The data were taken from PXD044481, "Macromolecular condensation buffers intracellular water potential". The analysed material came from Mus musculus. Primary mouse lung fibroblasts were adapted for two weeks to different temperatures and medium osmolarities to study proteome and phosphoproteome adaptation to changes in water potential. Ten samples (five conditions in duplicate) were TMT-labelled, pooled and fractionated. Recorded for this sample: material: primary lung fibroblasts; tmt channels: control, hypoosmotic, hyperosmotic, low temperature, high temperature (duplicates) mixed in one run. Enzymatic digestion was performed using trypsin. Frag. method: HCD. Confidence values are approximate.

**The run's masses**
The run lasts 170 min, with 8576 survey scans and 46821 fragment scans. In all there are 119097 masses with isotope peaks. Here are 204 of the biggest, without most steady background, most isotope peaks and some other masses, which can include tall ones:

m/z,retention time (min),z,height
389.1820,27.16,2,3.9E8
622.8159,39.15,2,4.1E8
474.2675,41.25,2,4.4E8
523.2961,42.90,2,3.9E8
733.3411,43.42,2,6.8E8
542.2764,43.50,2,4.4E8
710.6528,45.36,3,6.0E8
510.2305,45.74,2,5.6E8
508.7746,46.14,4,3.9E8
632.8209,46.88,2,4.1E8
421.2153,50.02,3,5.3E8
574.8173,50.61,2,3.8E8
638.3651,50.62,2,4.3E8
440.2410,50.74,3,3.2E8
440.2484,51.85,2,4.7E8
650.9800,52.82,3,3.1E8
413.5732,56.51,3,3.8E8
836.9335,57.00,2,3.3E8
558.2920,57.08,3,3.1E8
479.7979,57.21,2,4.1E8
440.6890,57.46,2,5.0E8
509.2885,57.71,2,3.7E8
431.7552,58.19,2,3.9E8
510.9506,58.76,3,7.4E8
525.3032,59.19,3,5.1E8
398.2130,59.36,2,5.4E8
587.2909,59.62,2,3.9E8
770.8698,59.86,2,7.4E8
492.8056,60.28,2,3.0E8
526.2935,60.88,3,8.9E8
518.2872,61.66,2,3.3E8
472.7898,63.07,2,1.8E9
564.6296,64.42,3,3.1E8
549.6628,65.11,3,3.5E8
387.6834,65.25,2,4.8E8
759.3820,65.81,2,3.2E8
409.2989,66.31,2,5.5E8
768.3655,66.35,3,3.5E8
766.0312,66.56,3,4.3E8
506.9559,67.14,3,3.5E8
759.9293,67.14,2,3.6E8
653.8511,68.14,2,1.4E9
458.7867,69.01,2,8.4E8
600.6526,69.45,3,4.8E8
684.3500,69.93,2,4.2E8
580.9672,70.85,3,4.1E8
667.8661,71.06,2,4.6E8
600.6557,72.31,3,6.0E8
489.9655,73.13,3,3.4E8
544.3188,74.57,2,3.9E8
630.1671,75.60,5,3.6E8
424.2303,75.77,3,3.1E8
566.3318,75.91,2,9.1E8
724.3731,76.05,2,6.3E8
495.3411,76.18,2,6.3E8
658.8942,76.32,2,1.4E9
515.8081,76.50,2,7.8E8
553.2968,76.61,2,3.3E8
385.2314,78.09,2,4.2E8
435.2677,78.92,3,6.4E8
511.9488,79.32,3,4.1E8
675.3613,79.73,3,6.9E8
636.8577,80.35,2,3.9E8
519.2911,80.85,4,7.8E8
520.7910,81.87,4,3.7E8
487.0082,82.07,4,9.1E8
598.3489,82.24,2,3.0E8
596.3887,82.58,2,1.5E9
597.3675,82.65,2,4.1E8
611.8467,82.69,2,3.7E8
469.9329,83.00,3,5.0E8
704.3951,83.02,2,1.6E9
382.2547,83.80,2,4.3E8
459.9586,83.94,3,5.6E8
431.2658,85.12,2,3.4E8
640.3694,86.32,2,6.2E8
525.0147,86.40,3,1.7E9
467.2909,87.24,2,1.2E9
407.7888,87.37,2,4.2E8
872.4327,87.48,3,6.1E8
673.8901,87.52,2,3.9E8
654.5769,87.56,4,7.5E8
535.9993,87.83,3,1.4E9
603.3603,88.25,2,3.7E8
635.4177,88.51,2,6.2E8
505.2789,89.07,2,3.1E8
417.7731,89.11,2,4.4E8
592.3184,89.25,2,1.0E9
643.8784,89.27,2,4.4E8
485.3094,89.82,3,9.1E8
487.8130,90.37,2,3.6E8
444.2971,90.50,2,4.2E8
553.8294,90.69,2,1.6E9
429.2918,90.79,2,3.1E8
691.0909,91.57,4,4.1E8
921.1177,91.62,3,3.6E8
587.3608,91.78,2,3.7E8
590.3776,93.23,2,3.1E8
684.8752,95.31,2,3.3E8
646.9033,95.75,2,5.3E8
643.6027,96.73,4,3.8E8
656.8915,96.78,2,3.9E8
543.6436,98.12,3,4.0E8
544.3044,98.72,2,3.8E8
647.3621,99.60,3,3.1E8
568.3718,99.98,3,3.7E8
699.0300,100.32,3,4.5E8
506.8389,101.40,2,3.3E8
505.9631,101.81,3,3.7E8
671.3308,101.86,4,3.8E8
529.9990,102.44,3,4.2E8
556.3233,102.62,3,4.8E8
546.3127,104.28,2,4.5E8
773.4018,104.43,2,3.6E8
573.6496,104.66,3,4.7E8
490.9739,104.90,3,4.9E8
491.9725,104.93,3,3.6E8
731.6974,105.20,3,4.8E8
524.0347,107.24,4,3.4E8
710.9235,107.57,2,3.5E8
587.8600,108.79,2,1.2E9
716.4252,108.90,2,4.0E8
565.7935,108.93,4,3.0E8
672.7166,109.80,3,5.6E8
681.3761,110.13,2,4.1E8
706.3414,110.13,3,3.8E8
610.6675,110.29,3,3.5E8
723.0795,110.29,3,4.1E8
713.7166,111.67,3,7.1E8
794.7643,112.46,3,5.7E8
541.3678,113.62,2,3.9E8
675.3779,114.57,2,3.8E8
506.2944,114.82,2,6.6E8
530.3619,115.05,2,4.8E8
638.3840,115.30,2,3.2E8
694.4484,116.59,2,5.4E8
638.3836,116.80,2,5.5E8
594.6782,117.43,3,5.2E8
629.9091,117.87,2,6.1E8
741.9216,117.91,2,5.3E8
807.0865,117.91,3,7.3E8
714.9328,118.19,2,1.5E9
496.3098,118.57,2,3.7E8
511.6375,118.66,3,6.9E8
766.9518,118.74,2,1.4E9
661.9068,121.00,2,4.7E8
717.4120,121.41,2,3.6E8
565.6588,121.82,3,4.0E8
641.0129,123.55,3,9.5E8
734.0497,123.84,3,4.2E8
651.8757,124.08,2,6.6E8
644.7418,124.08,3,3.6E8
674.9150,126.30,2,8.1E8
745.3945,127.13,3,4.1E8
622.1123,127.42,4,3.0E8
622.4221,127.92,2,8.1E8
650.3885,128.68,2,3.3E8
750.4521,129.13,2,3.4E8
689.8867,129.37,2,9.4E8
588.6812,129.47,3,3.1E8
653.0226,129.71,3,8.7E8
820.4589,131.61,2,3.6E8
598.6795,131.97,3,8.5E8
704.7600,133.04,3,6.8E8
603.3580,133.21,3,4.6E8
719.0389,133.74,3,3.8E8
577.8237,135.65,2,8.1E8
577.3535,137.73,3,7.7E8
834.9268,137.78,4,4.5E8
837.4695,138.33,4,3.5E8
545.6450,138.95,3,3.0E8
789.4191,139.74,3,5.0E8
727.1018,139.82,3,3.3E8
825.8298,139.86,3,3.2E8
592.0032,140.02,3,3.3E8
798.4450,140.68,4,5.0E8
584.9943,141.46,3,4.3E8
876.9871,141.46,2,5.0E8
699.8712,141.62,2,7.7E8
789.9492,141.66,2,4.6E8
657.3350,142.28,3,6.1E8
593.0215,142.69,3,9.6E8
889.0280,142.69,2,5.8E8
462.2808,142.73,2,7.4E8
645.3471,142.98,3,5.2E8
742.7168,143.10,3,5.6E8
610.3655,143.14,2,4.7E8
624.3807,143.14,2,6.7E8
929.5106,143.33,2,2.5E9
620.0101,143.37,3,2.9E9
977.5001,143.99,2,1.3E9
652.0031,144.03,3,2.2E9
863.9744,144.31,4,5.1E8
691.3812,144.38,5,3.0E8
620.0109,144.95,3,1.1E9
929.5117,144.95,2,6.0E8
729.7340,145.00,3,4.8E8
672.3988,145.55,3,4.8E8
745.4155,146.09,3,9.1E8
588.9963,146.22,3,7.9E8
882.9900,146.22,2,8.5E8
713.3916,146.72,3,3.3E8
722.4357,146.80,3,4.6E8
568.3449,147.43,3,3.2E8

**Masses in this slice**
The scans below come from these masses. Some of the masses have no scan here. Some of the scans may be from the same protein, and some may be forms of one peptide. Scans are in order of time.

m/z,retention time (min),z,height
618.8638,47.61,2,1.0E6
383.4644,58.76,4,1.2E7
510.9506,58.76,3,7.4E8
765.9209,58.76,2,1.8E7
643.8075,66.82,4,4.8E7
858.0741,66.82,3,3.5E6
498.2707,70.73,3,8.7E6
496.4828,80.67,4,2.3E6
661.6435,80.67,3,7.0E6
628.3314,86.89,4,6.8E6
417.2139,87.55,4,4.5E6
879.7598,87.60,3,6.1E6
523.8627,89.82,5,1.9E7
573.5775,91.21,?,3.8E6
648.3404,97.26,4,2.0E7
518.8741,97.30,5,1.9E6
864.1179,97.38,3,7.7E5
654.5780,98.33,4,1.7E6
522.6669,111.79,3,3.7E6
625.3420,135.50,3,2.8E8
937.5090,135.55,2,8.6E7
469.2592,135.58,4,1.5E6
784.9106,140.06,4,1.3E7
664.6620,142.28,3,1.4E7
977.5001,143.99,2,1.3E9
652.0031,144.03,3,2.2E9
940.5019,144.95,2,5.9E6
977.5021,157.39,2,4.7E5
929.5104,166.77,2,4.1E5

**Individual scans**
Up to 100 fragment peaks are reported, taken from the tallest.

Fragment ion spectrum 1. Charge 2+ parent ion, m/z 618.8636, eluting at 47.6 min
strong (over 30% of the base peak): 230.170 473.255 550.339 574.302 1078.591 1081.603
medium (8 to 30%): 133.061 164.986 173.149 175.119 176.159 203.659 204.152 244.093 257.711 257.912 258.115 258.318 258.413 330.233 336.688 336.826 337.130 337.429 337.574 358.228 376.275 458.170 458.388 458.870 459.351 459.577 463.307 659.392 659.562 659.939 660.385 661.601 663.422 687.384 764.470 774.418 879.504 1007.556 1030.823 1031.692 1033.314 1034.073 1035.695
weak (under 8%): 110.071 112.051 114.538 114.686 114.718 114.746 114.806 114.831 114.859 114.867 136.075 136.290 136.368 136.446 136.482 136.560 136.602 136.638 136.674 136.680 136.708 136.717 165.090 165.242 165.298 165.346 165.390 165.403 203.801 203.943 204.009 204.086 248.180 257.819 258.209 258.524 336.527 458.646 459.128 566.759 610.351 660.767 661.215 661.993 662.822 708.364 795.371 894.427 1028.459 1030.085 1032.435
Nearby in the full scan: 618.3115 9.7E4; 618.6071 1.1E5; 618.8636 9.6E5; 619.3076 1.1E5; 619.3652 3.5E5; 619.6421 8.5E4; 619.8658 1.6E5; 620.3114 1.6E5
Ions assigned:
ion	m/z
y1	376.275
y2	463.307
y3	550.339
y4	663.422
y5	764.470
y6	879.504
b1	358.228
b2	473.255
b3	574.302
b4	687.384
b5	774.418
a1	330.233
a4	659.392
parent-NH3 2+	610.351
whole tag	230.170
Candidate: [TMT6plex]-QDTISSK[TMT6plex]
Conf.: very high
From: Albumin (ALB, P02769, Bos taurus), a common contaminant

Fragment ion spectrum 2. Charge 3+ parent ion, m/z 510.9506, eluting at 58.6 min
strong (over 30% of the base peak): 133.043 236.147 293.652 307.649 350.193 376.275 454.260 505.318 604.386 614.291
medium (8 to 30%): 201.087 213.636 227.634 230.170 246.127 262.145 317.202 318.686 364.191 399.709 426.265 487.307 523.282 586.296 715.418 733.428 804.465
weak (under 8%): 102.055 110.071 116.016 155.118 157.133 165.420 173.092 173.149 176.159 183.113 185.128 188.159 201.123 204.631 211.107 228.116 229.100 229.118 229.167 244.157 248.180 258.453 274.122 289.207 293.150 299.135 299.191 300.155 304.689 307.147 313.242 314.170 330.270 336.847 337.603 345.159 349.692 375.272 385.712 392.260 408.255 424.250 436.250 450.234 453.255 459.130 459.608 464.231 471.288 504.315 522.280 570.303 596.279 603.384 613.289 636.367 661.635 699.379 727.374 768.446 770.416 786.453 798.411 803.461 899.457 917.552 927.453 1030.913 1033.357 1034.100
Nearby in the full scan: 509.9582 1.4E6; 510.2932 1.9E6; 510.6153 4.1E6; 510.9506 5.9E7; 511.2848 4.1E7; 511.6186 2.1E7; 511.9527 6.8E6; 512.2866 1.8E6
Ions assigned:
ion	m/z
y1	376.275
y2	505.318
y3	604.386
y4	733.428
y5	804.465
y6	917.552
b1	317.202
b2	454.260
b2 2+	227.634
b3	614.291
b3 2+	307.649
b4	727.374
b4 2+	364.191
b5	798.411
b5 2+	399.709
b6	927.453
b6 2+	464.231
y2-H2O	487.307
y2-H2O 2+	244.157
y4-H2O	715.418
y5-H2O	786.453
b2-H2O	436.250
b3-H2O	596.279
a1	289.207
a2	426.265
a3	586.296
a4	699.379
a5	770.416
a6	899.457
internal IA-CO	157.133
internal AE-CO	173.092
internal IA	185.128
internal AE	201.087
internal EV-CO	201.123
internal EV-H2O	211.107
internal EV	229.118
internal C[Carbamidomethyl]I-CO	246.127
internal C[Carbamidomethyl]I	274.122
internal AEV	300.155
internal IAE	314.170
internal C[Carbamidomethyl]IA	345.159
immonium E	102.055
immonium H	110.071
immonium C(cam)	133.043
whole tag	230.170
Candidate: [TMT6plex]-SHC[Carbamidomethyl]IAEVEK[TMT6plex]
Conf.: very high
From: Albumin (ALB, P02769, Bos taurus), a common contaminant

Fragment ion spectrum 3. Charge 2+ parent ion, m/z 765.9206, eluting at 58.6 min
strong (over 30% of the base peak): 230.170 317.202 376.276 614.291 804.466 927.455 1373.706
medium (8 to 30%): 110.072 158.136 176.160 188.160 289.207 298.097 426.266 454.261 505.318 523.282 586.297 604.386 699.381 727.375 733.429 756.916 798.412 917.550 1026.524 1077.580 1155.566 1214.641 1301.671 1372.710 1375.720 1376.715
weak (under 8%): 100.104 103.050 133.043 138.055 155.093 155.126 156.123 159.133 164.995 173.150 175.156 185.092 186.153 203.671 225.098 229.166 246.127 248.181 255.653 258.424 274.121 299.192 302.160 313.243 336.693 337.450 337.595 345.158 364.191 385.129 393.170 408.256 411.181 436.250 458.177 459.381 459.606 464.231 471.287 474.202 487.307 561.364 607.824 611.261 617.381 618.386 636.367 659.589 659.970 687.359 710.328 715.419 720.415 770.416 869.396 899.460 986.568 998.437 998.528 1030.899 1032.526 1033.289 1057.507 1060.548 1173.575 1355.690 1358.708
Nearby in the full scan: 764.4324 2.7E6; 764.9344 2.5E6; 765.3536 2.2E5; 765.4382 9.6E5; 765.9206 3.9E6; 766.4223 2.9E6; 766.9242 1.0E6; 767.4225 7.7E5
The same neutral mass as scan 2, at another charge and at about the same time. The peaks in common include that scan's b6, b6 2+, y1, y2, y3, y4, y5 and y6.
Ions assigned:
ion	m/z
y1	376.276
y2	505.318
y3	604.386
y4	733.429
y5	804.466
y6	917.550
y7	1077.580
y8	1214.641
y8 2+	607.824
b1	317.202
b2	454.261
b3	614.291
b4	727.375
b4 2+	364.191
b5	798.412
b6	927.455
b6 2+	464.231
b7	1026.524
b8	1155.566
y2-H2O	487.307
y4-H2O	715.419
y7-NH3	1060.548
b2-H2O	436.250
a1	289.207
a2	426.266
a3	586.297
a4	699.381
a5	770.416
a6	899.460
a7	998.528
parent-H2O 2+	756.916
internal C[Carbamidomethyl]I-CO	246.127
internal C[Carbamidomethyl]I	274.121
internal HC[Carbamidomethyl]	298.097
internal C[Carbamidomethyl]IA	345.158
internal HC[Carbamidomethyl]I	411.181
internal C[Carbamidomethyl]IAE	474.202
immonium H	110.072
immonium C(cam)	133.043
whole tag	230.170
Candidate: [TMT6plex]-SHC[Carbamidomethyl]IAEVEK[TMT6plex]
Conf.: very high
From: Albumin (ALB, P02769, Bos taurus), a common contaminant

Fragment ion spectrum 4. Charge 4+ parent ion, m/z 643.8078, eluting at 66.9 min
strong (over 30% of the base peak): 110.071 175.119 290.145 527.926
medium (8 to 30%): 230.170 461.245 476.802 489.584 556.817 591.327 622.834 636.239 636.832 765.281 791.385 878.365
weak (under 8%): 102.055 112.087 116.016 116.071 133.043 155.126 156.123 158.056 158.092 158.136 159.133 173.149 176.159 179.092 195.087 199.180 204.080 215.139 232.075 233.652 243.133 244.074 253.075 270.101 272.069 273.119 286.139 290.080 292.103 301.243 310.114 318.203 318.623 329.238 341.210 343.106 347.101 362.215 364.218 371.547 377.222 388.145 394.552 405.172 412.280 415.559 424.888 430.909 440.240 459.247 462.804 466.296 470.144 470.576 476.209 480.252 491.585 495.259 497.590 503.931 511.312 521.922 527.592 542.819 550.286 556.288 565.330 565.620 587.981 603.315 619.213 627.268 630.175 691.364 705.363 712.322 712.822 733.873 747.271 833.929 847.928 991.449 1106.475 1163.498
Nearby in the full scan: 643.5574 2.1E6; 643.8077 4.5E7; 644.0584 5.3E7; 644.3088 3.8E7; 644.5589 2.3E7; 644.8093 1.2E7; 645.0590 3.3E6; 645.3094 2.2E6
Ions assigned:
ion	m/z
y1	175.119
y2	290.145
y3	405.172
y4	476.209
y5	636.239
y5 2+	318.623
y6	765.281
y7	878.365
y8	991.449
y9	1106.475
y10	1163.498
b1	329.238
b2	466.296
b2 2+	233.652
b3 2+	412.280
b4 2+	476.802
b4 3+	318.203
b5 2+	556.817
b5 3+	371.547
b6 2+	636.832
b6 3+	424.888
b7 2+	705.363
b7 3+	470.576
b8 2+	733.873
b8 3+	489.584
b9 2+	791.385
b9 3+	527.926
b10 2+	847.928
b10 3+	565.620
b11 3+	603.315
y1-NH3	158.092
y2-NH3	273.119
y3-NH3	388.145
y5-NH3	619.213
y5-NH3 2+	310.114
y6-H2O	747.271
a1	301.243
internal HG	195.087
internal C[Carbamidomethyl]A-CO	204.080
internal LE-CO	215.139
internal C[Carbamidomethyl]A	232.075
internal LE	243.133
internal EC[Carbamidomethyl]-H2O	272.069
internal GDL	286.139
internal EC[Carbamidomethyl]	290.080
internal C[Carbamidomethyl]AD	347.101
internal C[Carbamidomethyl]HGD	470.144
immonium E	102.055
immonium H	110.071
immonium R-NH3	112.087
immonium C(cam)	133.043
whole tag	230.170
Candidate: [TMT6plex]-VHK[TMT6plex]EC[Carbamidomethyl]C[Carbamidomethyl]HGDLLEC[Carbamidomethyl]ADDR
Conf.: very high
From: Albumin (ALB, P02769, Bos taurus), a common contaminant

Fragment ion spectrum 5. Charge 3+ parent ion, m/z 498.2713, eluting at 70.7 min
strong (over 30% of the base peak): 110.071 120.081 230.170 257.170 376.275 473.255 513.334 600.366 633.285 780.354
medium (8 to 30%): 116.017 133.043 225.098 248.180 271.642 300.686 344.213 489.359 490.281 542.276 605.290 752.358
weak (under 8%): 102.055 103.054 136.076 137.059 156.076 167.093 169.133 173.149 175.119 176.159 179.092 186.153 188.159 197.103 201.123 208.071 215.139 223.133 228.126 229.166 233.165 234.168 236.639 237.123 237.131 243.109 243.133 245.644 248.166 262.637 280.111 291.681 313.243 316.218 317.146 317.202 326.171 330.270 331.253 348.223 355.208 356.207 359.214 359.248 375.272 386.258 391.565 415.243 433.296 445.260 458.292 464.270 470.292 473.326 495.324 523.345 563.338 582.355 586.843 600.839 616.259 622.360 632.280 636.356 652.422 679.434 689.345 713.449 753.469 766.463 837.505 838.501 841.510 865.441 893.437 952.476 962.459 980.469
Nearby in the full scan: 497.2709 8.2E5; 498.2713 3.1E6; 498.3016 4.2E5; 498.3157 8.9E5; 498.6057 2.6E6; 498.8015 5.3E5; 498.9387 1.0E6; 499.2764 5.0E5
Ions assigned:
ion	m/z
y1	376.275
y2	513.334
y2 2+	257.170
y3	600.366
y3 2+	300.686
y4	713.449
b1	344.213
b2	473.255
b3	633.285
b4	780.354
b5	893.437
b6	980.469
y1-NH3	359.248
y2-H2O	495.324
y3-H2O	582.355
y3-H2O 2+	291.681
y4-H2O 2+	348.223
b3-NH3	616.259
b6-H2O	962.459
a1	316.218
a2	445.260
a3	605.290
a4	752.358
a5	865.441
a6	952.476
internal SH-CO	197.103
internal LS	201.123
internal SH	225.098
immonium E	102.055
immonium H	110.071
immonium F	120.081
immonium C(cam)	133.043
whole tag	230.170
Candidate: [TMT6plex]-NEC[Carbamidomethyl]FLSHK[TMT6plex]
Conf.: very high
From: Albumin (ALB, P02769, Bos taurus), a common contaminant

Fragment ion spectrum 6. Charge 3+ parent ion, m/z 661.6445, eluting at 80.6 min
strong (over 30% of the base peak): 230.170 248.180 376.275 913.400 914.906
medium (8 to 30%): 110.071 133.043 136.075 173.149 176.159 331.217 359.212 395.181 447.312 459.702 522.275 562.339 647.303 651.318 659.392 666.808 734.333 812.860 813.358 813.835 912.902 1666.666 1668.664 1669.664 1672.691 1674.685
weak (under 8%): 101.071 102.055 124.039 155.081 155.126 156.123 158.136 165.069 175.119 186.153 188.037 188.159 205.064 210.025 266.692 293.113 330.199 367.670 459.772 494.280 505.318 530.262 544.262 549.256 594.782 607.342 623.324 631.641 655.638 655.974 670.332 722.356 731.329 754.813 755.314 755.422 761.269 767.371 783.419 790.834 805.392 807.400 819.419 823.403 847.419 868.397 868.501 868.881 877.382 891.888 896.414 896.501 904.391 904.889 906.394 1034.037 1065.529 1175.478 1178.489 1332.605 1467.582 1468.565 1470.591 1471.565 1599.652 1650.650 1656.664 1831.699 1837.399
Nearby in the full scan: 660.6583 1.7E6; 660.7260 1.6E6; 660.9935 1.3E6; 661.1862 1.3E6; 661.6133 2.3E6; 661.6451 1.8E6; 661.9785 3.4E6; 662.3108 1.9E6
Ions assigned:
ion	m/z
y1	376.275
y2	447.312
y3	607.342
y4	767.371
y5 2+	459.702
y9	1332.605
y9 2+	666.808
y10 2+	731.329
y11 2+	812.860
b1	359.212
b2	522.275
b3	651.318
b4	722.356
b5	823.403
b7	1065.529
b5-H2O	805.392
a1	331.217
a2	494.280
a3	623.324
parent-H2O 3+	655.638
parent-NH3 3+	655.974
immonium E	102.055
immonium C(cam)	133.043
immonium Y	136.075
whole tag	230.170
y11 2+ iso1	813.358
Candidate: [TMT6plex]-EYEATLEEC[Carbamidomethyl]C[Carbamidomethyl]AK[TMT6plex] with a sodium ion in place of a proton (+21.982 Da); the site is not settled
Conf.: high
From: Albumin (ALB, P02769, Bos taurus), a common contaminant

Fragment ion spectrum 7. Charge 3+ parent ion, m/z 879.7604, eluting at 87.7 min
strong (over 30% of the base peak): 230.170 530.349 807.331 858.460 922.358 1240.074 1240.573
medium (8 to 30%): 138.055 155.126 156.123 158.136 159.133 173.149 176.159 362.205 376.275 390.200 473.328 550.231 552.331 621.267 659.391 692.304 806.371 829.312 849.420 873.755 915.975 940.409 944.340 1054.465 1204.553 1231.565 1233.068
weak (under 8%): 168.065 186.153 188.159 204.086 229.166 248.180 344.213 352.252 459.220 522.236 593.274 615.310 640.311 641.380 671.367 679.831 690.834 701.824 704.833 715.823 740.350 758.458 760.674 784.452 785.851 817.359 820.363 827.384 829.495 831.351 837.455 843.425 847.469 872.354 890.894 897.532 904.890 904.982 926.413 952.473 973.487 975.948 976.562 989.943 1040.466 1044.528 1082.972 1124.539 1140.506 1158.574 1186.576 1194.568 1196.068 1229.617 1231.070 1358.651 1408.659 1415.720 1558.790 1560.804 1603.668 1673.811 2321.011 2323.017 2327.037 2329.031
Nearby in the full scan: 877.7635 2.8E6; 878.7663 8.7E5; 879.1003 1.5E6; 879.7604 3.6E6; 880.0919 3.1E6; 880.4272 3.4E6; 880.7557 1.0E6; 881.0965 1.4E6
Ions assigned: no ion series assigned
Candidate: unidentified

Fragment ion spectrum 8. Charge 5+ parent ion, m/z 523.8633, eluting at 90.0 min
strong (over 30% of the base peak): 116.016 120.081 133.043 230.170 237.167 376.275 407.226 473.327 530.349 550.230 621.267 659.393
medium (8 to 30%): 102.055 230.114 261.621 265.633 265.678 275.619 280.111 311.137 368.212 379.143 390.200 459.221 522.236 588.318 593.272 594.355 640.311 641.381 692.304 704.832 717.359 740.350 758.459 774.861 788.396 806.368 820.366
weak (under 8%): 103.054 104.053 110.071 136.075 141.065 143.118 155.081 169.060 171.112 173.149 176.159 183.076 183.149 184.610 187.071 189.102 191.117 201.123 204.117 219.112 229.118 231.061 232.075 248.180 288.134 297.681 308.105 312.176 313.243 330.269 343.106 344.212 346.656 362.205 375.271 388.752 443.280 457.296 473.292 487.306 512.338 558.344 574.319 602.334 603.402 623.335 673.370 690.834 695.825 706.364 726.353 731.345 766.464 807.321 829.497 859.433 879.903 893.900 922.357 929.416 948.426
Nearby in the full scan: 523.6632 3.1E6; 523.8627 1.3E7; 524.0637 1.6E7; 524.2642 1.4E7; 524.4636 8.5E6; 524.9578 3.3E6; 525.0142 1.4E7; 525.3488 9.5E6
Ions assigned:
ion	m/z
y1	376.275
y2	473.327
y2 2+	237.167
y3	530.349
y3 2+	265.678
y4	659.393
y5	758.459
y6	829.497
b1	390.200
b2	550.230
b3	621.267
b4	692.304
b6	922.357
b7 2+	640.311
b8 2+	704.832
b9 2+	740.350
b10 2+	820.366
b11 2+	893.900
b12 2+	929.416
y3-H2O	512.338
y4-H2O	641.381
b8-H2O 2+	695.825
b9-H2O 2+	731.345
a1	362.205
a2	522.236
a3	593.272
internal AV-CO	143.118
internal GP	155.081
internal AV	171.112
internal AD	187.071
internal FA-CO	191.117
internal VE-CO	201.123
internal FA	219.112
internal VE	229.118
internal DD	231.061
internal C[Carbamidomethyl]A	232.075
internal C[Carbamidomethyl]F-CO	280.111
internal C[Carbamidomethyl]F	308.105
internal AC[Carbamidomethyl]F	379.143
internal DK[TMT6plex]	473.292
internal K[TMT6plex]E	487.306
internal K[TMT6plex]EA	558.344
internal DDK[TMT6plex]	588.318
internal DK[TMT6plex]E	602.334
internal DK[TMT6plex]EA	673.370
internal DDK[TMT6plex]E	717.359
immonium E	102.055
immonium F	120.081
immonium C(cam)	133.043
whole tag	230.170
Candidate: [TMT6plex]-C[Carbamidomethyl]C[Carbamidomethyl]AADDK[TMT6plex]EAC[Carbamidomethyl]FAVEGPK[TMT6plex]
Conf.: very high
From: Albumin (ALB, P02769, Bos taurus), a common contaminant

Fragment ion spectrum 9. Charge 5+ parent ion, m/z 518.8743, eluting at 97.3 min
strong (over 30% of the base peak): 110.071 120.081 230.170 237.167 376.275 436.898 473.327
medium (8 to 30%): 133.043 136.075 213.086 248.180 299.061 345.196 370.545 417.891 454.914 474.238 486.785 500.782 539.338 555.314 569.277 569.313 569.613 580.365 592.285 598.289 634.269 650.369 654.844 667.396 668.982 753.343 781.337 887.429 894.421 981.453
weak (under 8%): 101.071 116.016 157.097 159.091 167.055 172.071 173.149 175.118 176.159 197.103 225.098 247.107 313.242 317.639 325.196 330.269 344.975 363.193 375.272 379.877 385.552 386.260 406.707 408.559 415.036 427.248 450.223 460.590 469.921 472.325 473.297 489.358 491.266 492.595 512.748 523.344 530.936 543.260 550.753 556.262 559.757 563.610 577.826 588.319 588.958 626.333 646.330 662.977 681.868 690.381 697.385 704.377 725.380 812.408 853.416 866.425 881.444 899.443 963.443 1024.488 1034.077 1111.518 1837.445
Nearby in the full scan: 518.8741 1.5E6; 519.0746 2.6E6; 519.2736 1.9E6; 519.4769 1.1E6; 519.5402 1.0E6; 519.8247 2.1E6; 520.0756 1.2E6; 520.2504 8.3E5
Ions assigned:
ion	m/z
y1	376.275
y2	473.327
y2 2+	237.167
y7 2+	500.782
b1	345.196
b2	474.238
b3	634.269
b4	781.337
b5	894.421
b6	981.453
b7 2+	559.757
b8 3+	492.595
b9 3+	530.936
b10 2+	853.416
b10 3+	569.277
b11 3+	598.289
b13 3+	668.982
b6-H2O	963.443
b7-H2O 2+	550.753
a4	753.343
a5	866.425
internal SH-CO	197.103
internal PD	213.086
internal SH	225.098
internal K[TMT6plex]DD	588.319
internal SHK[TMT6plex]D	697.385
internal HK[TMT6plex]DD	725.380
immonium H	110.071
immonium F	120.081
immonium C(cam)	133.043
whole tag	230.170
b10 3+ iso1	569.613
Candidate: [TMT6plex]-N[Deamidated]EC[Carbamidomethyl]FLSHK[TMT6plex]DDSPDLPK[TMT6plex]
Conf.: very high
From: Albumin (ALB, P02769, Bos taurus), a common contaminant

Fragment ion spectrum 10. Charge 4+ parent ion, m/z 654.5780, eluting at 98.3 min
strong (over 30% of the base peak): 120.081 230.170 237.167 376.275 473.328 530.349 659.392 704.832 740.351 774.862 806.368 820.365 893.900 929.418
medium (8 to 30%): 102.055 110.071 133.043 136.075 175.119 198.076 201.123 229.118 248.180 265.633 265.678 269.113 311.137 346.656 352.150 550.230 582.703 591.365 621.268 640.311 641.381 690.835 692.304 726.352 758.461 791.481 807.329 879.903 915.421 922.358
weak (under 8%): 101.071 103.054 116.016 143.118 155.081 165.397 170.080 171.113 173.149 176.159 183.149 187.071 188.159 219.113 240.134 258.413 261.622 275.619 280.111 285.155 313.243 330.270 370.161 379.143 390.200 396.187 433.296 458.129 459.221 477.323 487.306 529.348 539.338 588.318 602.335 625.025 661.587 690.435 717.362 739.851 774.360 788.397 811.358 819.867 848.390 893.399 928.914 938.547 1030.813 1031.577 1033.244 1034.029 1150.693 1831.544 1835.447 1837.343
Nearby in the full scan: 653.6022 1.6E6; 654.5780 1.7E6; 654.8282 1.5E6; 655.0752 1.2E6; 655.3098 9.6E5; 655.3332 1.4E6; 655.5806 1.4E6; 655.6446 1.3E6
The same neutral mass as scan 8, at another charge, but 8 min later. Recurring here: scan 8's b12 2+, y1, y2, y2 2+, y3, y3 2+, y4 and y5.
Ions assigned:
ion	m/z
y1	376.275
y2	473.328
y2 2+	237.167
y3	530.349
y3 2+	265.678
y4	659.392
y5	758.461
b1	390.200
b2	550.230
b3	621.268
b4	692.304
b5	807.329
b6	922.358
b7 2+	640.311
b8 2+	704.832
b9 2+	740.351
b10 2+	820.365
b11 2+	893.900
b12 2+	929.418
y4-H2O	641.381
b10-H2O 2+	811.358
internal AV-CO	143.118
internal GP	155.081
internal AV	171.113
internal AD	187.071
internal VE-CO	201.123
internal FA	219.113
internal VE	229.118
internal AC[Carbamidomethyl]F	379.143
internal K[TMT6plex]E	487.306
internal DDK[TMT6plex]	588.318
internal DK[TMT6plex]E	602.335
internal DDK[TMT6plex]E	717.362
immonium E	102.055
immonium F	120.081
immonium C(cam)	133.043
whole tag	230.170
Candidate: [TMT6plex]-C[Carbamidomethyl]C[Carbamidomethyl]AADDK[TMT6plex]EAC[Carbamidomethyl]FAVEGPK[TMT6plex]
Conf.: very high
From: Albumin (ALB, P02769, Bos taurus), a common contaminant

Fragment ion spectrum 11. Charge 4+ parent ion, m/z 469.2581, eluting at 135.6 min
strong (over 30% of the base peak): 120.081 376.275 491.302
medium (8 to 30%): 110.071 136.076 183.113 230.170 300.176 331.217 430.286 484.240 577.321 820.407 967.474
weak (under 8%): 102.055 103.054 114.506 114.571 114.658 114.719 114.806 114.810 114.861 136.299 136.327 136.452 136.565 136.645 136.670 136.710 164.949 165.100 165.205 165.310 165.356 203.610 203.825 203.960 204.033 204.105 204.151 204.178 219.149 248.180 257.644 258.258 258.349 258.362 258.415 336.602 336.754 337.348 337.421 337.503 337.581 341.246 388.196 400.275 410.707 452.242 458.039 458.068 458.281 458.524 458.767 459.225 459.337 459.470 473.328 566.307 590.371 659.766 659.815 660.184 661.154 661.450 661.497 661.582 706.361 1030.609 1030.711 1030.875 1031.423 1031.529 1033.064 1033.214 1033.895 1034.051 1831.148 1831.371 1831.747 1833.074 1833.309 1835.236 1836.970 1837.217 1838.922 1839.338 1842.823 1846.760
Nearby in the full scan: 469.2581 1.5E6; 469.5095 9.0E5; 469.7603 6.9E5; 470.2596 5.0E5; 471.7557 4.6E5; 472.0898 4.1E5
Ions assigned:
ion	m/z
y1	376.275
y2	491.302
y3	590.371
b1	331.217
b2	430.286
b3	577.321
b4	706.361
b5	820.407
b6	967.474
immonium E	102.055
immonium F	120.081
whole tag	230.170
Candidate: [TMT6plex]-TVM[Oxidation]ENFVAFVDK[TMT6plex]
Conf.: very high
From: Albumin (ALB, P02769, Bos taurus), a common contaminant

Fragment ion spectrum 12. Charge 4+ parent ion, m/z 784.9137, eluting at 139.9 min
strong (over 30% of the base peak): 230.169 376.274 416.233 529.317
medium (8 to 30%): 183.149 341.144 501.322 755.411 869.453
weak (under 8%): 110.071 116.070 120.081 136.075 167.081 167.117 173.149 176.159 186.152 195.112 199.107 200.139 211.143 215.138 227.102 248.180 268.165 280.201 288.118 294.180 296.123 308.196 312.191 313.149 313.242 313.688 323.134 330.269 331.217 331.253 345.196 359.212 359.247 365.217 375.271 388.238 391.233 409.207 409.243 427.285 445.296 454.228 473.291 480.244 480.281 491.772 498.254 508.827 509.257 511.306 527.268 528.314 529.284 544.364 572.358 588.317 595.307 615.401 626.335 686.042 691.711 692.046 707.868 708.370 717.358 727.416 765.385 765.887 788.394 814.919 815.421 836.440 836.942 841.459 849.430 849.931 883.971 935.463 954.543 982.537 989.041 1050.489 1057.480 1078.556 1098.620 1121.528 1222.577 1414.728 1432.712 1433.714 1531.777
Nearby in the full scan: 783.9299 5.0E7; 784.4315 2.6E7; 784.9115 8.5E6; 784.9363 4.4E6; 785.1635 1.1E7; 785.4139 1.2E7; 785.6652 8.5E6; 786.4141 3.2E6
Ions assigned:
ion	m/z
y1	376.274
y2	527.268
y3	626.335
y5	1098.620
b1	345.196
b2	416.233
b3	529.317
b5	755.411
b6	869.453
b7	982.537
y1-NH3	359.247
y2-H2O	509.257
b3-H2O	511.306
a2	388.238
a3	501.322
a5	727.416
a6	841.459
a7	954.543
internal PP-CO	167.117
internal IP-CO	183.149
internal PP	195.112
internal PE-CO	199.107
internal IP	211.143
internal LT	215.138
internal PE	227.102
internal TAD	288.118
internal PLT-H2O	294.180
internal LPP	308.196
internal PLT	312.191
internal PEN-H2O	323.134
internal PEN	341.144
internal PPLT	409.243
internal DK[TMT6plex]-CO	445.296
internal IPEN	454.228
internal DK[TMT6plex]	473.291
internal PPLTA	480.281
internal PLTAD	498.254
internal K[TMT6plex]DV	572.358
internal DK[TMT6plex]D	588.317
internal PPLTAD	595.307
internal EDK[TMT6plex]D	717.358
immonium F	120.081
whole tag	230.169
Candidate: [TMT6plex]-DAIPENLPPLTADFAEDK[TMT6plex]DVC[Trioxidation]K[TMT6plex]
Conf.: low
From: Albumin (ALB, P02769, Bos taurus), a common contaminant, if the peptide is right

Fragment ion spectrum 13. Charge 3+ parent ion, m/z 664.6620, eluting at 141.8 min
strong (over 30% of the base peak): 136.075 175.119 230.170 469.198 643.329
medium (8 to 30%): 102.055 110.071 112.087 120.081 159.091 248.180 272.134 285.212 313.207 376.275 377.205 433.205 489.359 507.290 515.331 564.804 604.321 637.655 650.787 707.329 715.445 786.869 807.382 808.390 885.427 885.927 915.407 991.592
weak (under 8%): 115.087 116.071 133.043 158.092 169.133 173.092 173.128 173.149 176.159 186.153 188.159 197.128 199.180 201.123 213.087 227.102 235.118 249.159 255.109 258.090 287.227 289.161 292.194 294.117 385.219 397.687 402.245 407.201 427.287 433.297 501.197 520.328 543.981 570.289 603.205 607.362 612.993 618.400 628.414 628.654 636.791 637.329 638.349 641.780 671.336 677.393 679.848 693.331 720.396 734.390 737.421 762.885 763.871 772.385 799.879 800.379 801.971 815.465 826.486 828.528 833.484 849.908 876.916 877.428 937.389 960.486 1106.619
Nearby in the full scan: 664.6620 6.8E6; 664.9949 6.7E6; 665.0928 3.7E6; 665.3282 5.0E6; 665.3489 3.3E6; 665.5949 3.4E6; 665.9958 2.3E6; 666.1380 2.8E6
Ions assigned:
ion	m/z
y1	175.119
y2	289.161
y3	402.245
y4	515.331
y5	628.414
y6	715.445
y7	828.528
y8	991.592
y9 2+	564.804
y11 2+	679.848
y13 2+	808.390
b1	377.205
y1-NH3	158.092
y2-NH3	272.134
y3-NH3	385.219
y11-NH3 2+	671.336
y13-NH3 2+	799.879
b3-CH4SO	570.289
b5-CH4SO	800.379
b6-CH4SO	937.389
parent-CH4SO 3+	643.329
internal D[Cation:Na]YLS	501.197
immonium E	102.055
immonium R-NH3	112.087
immonium C(cam)	133.043
immonium Y	136.075
whole tag	230.170
Candidate: [TMT6plex]-M[Oxidation]PC[Carbamidomethyl]TEDYLSLILNR and a sodium ion in place of a proton (+21.982 Da), position not fixed by the fragments
Conf.: high
From: Albumin (ALB, P02769, Bos taurus), a common contaminant

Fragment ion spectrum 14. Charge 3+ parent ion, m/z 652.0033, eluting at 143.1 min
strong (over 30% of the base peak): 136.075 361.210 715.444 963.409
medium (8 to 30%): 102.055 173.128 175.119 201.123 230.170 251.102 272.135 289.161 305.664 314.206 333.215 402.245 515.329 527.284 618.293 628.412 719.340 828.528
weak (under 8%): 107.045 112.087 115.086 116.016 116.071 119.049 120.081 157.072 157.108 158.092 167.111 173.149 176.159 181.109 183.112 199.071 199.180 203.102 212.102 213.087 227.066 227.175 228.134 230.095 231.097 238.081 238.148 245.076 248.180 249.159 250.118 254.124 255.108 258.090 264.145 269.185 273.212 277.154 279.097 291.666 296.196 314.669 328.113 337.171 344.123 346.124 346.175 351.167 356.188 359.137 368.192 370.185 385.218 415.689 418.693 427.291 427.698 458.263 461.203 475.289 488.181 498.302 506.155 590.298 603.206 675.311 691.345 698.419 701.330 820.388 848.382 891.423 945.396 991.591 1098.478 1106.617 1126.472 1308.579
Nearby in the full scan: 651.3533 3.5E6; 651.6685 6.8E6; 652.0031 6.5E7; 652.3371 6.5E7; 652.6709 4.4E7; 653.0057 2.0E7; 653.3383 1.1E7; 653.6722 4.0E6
Compared with scan 13, this peptide measures about 37.98 Da lighter. The peaks in common include that scan's y1, y2, y3, y4, y5, y6, y7 and y8.
Ions assigned:
ion	m/z
y1	175.119
y2	289.161
y3	402.245
y4	515.329
y5	628.412
y6	715.444
y7	828.528
y8	991.591
y9	1106.617
b1	361.210
b2	458.263
b3	618.293
b4	719.340
b5	848.382
b6	963.409
b7	1126.472
y1-H2O	157.108
y1-NH3	158.092
y2-NH3	272.135
y3-NH3	385.218
y4-NH3	498.302
y6-NH3	698.419
b4-H2O	701.330
b6-H2O	945.396
b9-H2O	1308.579
a1	333.215
a3	590.298
a4	691.345
a5	820.388
a7	1098.478
internal LS-CO	173.128
internal LS-H2O	183.112
internal LI-CO	199.180
internal LS	201.123
internal TE-CO	203.102
internal TE-H2O	213.087
internal ED-H2O	227.066
internal LI	227.175
internal LN	228.134
internal PC[Carbamidomethyl]-CO	230.095
internal TE	231.097
internal ED	245.076
internal YL-CO	249.159
internal DY-CO	251.102
internal PC[Carbamidomethyl]	258.090
internal YL	277.154
internal DY	279.097
internal LSL-H2O	296.196
internal LSL	314.206
internal TED-H2O	328.113
internal TED	346.124
internal PC[Carbamidomethyl]T	359.137
internal LSLI	427.291
internal PC[Carbamidomethyl]TE	488.181
internal C[Carbamidomethyl]TED	506.155
internal PC[Carbamidomethyl]TED	603.206
immonium E	102.055
immonium R-NH3	112.087
immonium Y	136.075
whole tag	230.170
Candidate: [TMT6plex]-MPC[Carbamidomethyl]TEDYLSLILNR
Conf.: very high
From: Albumin (ALB, P02769, Bos taurus), a common contaminant

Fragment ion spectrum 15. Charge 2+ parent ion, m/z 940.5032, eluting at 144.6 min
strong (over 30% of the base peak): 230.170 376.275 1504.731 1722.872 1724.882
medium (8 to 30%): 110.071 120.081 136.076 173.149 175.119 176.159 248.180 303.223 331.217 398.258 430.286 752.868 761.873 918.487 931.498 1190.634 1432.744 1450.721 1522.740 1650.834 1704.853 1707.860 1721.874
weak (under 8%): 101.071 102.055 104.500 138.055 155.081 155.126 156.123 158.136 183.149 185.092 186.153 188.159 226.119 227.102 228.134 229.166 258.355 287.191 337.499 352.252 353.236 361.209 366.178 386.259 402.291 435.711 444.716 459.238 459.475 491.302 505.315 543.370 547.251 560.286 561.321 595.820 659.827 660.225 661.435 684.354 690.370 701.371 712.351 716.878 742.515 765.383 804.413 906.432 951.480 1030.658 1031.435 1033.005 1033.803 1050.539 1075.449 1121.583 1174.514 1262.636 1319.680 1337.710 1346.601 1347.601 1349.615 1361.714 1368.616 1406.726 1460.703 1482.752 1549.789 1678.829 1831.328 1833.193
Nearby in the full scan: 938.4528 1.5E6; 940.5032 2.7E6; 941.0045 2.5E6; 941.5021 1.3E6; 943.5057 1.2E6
Against scan 11, the neutral mass is about 5.99 Da heavier. The peaks in common include that scan's b1, b2 and y1.
Ions assigned:
ion	m/z
y1	376.275
y8	1190.634
y8 2+	595.820
y9	1319.680
y10	1450.721
y11	1549.789
b1	331.217
b2	430.286
b3	561.321
b4	690.370
b5	804.413
b6	951.480
b7	1050.539
b8	1121.583
b11	1504.731
a1	303.223
a2	402.291
parent-H2O 2+	931.498
immonium E	102.055
immonium F	120.081
whole tag	230.170
Candidate: [TMT6plex]-TVMENFVAFVDK[TMT6plex] plus a sodium ion in place of a proton (+21.982 Da), site not determined
Conf.: high
From: Albumin (ALB, P02769, Bos taurus), a common contaminant

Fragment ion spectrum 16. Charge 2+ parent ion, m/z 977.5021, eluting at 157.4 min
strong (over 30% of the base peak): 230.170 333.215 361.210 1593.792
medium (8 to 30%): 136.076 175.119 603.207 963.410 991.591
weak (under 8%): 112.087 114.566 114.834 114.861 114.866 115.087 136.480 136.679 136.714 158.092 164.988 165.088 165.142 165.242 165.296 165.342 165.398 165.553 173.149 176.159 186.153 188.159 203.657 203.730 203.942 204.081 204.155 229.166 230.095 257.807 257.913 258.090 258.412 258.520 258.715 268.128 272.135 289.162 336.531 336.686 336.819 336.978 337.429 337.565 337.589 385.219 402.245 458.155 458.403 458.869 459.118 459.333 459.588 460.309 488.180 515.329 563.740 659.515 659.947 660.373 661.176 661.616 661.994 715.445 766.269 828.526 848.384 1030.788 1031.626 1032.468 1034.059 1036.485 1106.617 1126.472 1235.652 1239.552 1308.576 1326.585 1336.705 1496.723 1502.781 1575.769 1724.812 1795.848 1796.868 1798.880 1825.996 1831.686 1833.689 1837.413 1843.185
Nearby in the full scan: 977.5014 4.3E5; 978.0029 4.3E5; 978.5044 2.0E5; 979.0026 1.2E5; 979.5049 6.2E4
Same neutral mass as scan 14, in a different charge state, but 14 min later. The peaks in common include scan 14's y1, y2, y3, y4, y6, y7, y8 and y9.
Ions assigned:
ion	m/z
y1	175.119
y2	289.162
y3	402.245
y4	515.329
y6	715.445
y7	828.526
y8	991.591
y9	1106.617
y10	1235.652
y11	1336.705
y13	1593.792
b1	361.210
b5	848.384
b6	963.410
b7	1126.472
b8	1239.552
b9	1326.585
y1-NH3	158.092
y2-NH3	272.135
y3-NH3	385.219
y13-H2O	1575.769
b9-H2O	1308.576
a1	333.215
internal PC[Carbamidomethyl]-CO	230.095
internal PC[Carbamidomethyl]	258.090
internal PC[Carbamidomethyl]TE	488.180
internal PC[Carbamidomethyl]TED	603.207
internal PC[Carbamidomethyl]TEDY	766.269
immonium R-NH3	112.087
immonium Y	136.076
whole tag	230.170
Candidate: [TMT6plex]-MPC[Carbamidomethyl]TEDYLSLILNR
Conf.: very high
From: Albumin (ALB, P02769, Bos taurus), a common contaminant

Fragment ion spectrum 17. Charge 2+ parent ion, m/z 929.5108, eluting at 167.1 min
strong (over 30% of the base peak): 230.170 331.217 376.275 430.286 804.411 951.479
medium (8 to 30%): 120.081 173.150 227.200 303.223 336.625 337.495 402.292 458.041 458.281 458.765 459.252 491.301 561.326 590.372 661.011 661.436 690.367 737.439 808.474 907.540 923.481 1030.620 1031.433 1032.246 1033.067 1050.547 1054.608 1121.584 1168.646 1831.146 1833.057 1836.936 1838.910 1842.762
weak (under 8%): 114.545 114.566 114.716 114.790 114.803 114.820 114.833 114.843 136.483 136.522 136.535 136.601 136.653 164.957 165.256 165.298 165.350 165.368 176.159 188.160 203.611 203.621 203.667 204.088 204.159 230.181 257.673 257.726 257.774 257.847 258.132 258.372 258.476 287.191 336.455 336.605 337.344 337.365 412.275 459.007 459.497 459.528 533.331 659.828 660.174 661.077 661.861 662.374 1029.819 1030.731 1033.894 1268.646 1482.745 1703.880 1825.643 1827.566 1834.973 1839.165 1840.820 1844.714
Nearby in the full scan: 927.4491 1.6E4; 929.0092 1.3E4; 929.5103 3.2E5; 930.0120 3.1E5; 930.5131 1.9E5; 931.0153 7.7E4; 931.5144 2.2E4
Relative to scan 11, the neutral mass is about 16.00 Da lighter. Shared peaks include that scan's b1, b2, y1, y2 and y3. Moved by the same mass: scan 11's b3 to 561.326, b4 to 690.367, b5 to 804.411, b6 to 951.479.
Ions assigned:
ion	m/z
y1	376.275
y2	491.301
y3	590.372
y4	737.439
y5	808.474
y6	907.540
y7	1054.608
y8	1168.646
b1	331.217
b2	430.286
b3	561.326
b4	690.367
b5	804.411
b6	951.479
b7	1050.547
b8	1121.584
b9	1268.646
b11	1482.745
b2-H2O	412.275
a1	303.223
a2	402.292
a3	533.331
a4	662.374
a6	923.481
immonium F	120.081
whole tag	230.170
Candidate: [TMT6plex]-TVMENFVAFVDK[TMT6plex]
Conf.: very high
From: Albumin (ALB, P02769, Bos taurus), a common contaminant

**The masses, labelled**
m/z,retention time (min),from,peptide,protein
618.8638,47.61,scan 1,[TMT6plex]-QDTISSK[TMT6plex],"ALB of Bos taurus, a contaminant"
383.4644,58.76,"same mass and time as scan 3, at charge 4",[TMT6plex]-SHC[Carbamidomethyl]IAEVEK[TMT6plex],"ALB of Bos taurus, a contaminant"
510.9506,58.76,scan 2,[TMT6plex]-SHC[Carbamidomethyl]IAEVEK[TMT6plex],"ALB of Bos taurus, a contaminant"
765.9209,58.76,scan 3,[TMT6plex]-SHC[Carbamidomethyl]IAEVEK[TMT6plex],"ALB of Bos taurus, a contaminant"
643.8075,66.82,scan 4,[TMT6plex]-VHK[TMT6plex]EC[Carbamidomethyl]C[Carbamidomethyl]HGDLLEC[Carbamidomethyl]ADDR,"ALB of Bos taurus, a contaminant"
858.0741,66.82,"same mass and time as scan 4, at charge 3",[TMT6plex]-VHK[TMT6plex]EC[Carbamidomethyl]C[Carbamidomethyl]HGDLLEC[Carbamidomethyl]ADDR,"ALB of Bos taurus, a contaminant"
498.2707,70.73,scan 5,[TMT6plex]-NEC[Carbamidomethyl]FLSHK[TMT6plex],"ALB of Bos taurus, a contaminant"
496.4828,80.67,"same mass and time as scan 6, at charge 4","[TMT6plex]-EYEATLEEC[Carbamidomethyl]C[Carbamidomethyl]AK[TMT6plex] plus a sodium ion in place of a proton (+21.982 Da), site not determined","ALB of Bos taurus, a contaminant"
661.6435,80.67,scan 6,[TMT6plex]-EYEATLEEC[Carbamidomethyl]C[Carbamidomethyl]AK[TMT6plex] with a sodium ion in place of a proton (+21.982 Da) (unlocalised),"ALB of Bos taurus, a contaminant"
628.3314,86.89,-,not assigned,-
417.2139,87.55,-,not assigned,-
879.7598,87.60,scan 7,not assigned,-
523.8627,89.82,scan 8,[TMT6plex]-C[Carbamidomethyl]C[Carbamidomethyl]AADDK[TMT6plex]EAC[Carbamidomethyl]FAVEGPK[TMT6plex],"ALB of Bos taurus, a contaminant"
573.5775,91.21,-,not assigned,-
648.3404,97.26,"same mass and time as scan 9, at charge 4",[TMT6plex]-N[Deamidated]EC[Carbamidomethyl]FLSHK[TMT6plex]DDSPDLPK[TMT6plex],"ALB of Bos taurus, a contaminant"
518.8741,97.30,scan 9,[TMT6plex]-N[Deamidated]EC[Carbamidomethyl]FLSHK[TMT6plex]DDSPDLPK[TMT6plex],"ALB of Bos taurus, a contaminant"
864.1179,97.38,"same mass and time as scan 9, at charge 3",[TMT6plex]-N[Deamidated]EC[Carbamidomethyl]FLSHK[TMT6plex]DDSPDLPK[TMT6plex],"ALB of Bos taurus, a contaminant"
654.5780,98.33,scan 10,[TMT6plex]-C[Carbamidomethyl]C[Carbamidomethyl]AADDK[TMT6plex]EAC[Carbamidomethyl]FAVEGPK[TMT6plex],"ALB of Bos taurus, a contaminant"
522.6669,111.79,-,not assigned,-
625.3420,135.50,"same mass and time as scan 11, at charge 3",[TMT6plex]-TVM[Oxidation]ENFVAFVDK[TMT6plex],"ALB of Bos taurus, a contaminant"
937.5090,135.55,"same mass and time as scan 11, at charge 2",[TMT6plex]-TVM[Oxidation]ENFVAFVDK[TMT6plex],"ALB of Bos taurus, a contaminant"
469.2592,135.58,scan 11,[TMT6plex]-TVM[Oxidation]ENFVAFVDK[TMT6plex],"ALB of Bos taurus, a contaminant"
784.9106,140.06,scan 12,[TMT6plex]-DAIPENLPPLTADFAEDK[TMT6plex]DVC[Trioxidation]K[TMT6plex] (only a guess),"ALB of Bos taurus, a contaminant, if the peptide is right"
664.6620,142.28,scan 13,[TMT6plex]-M[Oxidation]PC[Carbamidomethyl]TEDYLSLILNR + a sodium ion in place of a proton (+21.982 Da) (site open),"ALB of Bos taurus, a contaminant"
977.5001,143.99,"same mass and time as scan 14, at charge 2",[TMT6plex]-MPC[Carbamidomethyl]TEDYLSLILNR,"ALB of Bos taurus, a contaminant"
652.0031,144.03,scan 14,[TMT6plex]-MPC[Carbamidomethyl]TEDYLSLILNR,"ALB of Bos taurus, a contaminant"
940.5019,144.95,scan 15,[TMT6plex]-TVMENFVAFVDK[TMT6plex] + a sodium ion in place of a proton (+21.982 Da) (site open),"ALB of Bos taurus, a contaminant"
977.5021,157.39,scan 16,[TMT6plex]-MPC[Carbamidomethyl]TEDYLSLILNR,"ALB of Bos taurus, a contaminant"
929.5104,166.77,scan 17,[TMT6plex]-TVMENFVAFVDK[TMT6plex],"ALB of Bos taurus, a contaminant"

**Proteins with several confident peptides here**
- Scans 1, 2, 3, 4, 5, 6, 8, 9, 10, 11, 13, 14, 15, 16 and 17: 9 peptides of Albumin (ALB, P02769, Bos taurus), a common contaminant. These scans cover residues 123-138, 264-280, 291-297, 310-318, 375-386, 469-482 and 569-597 of its 607 residues. Scan 12 may belong here too.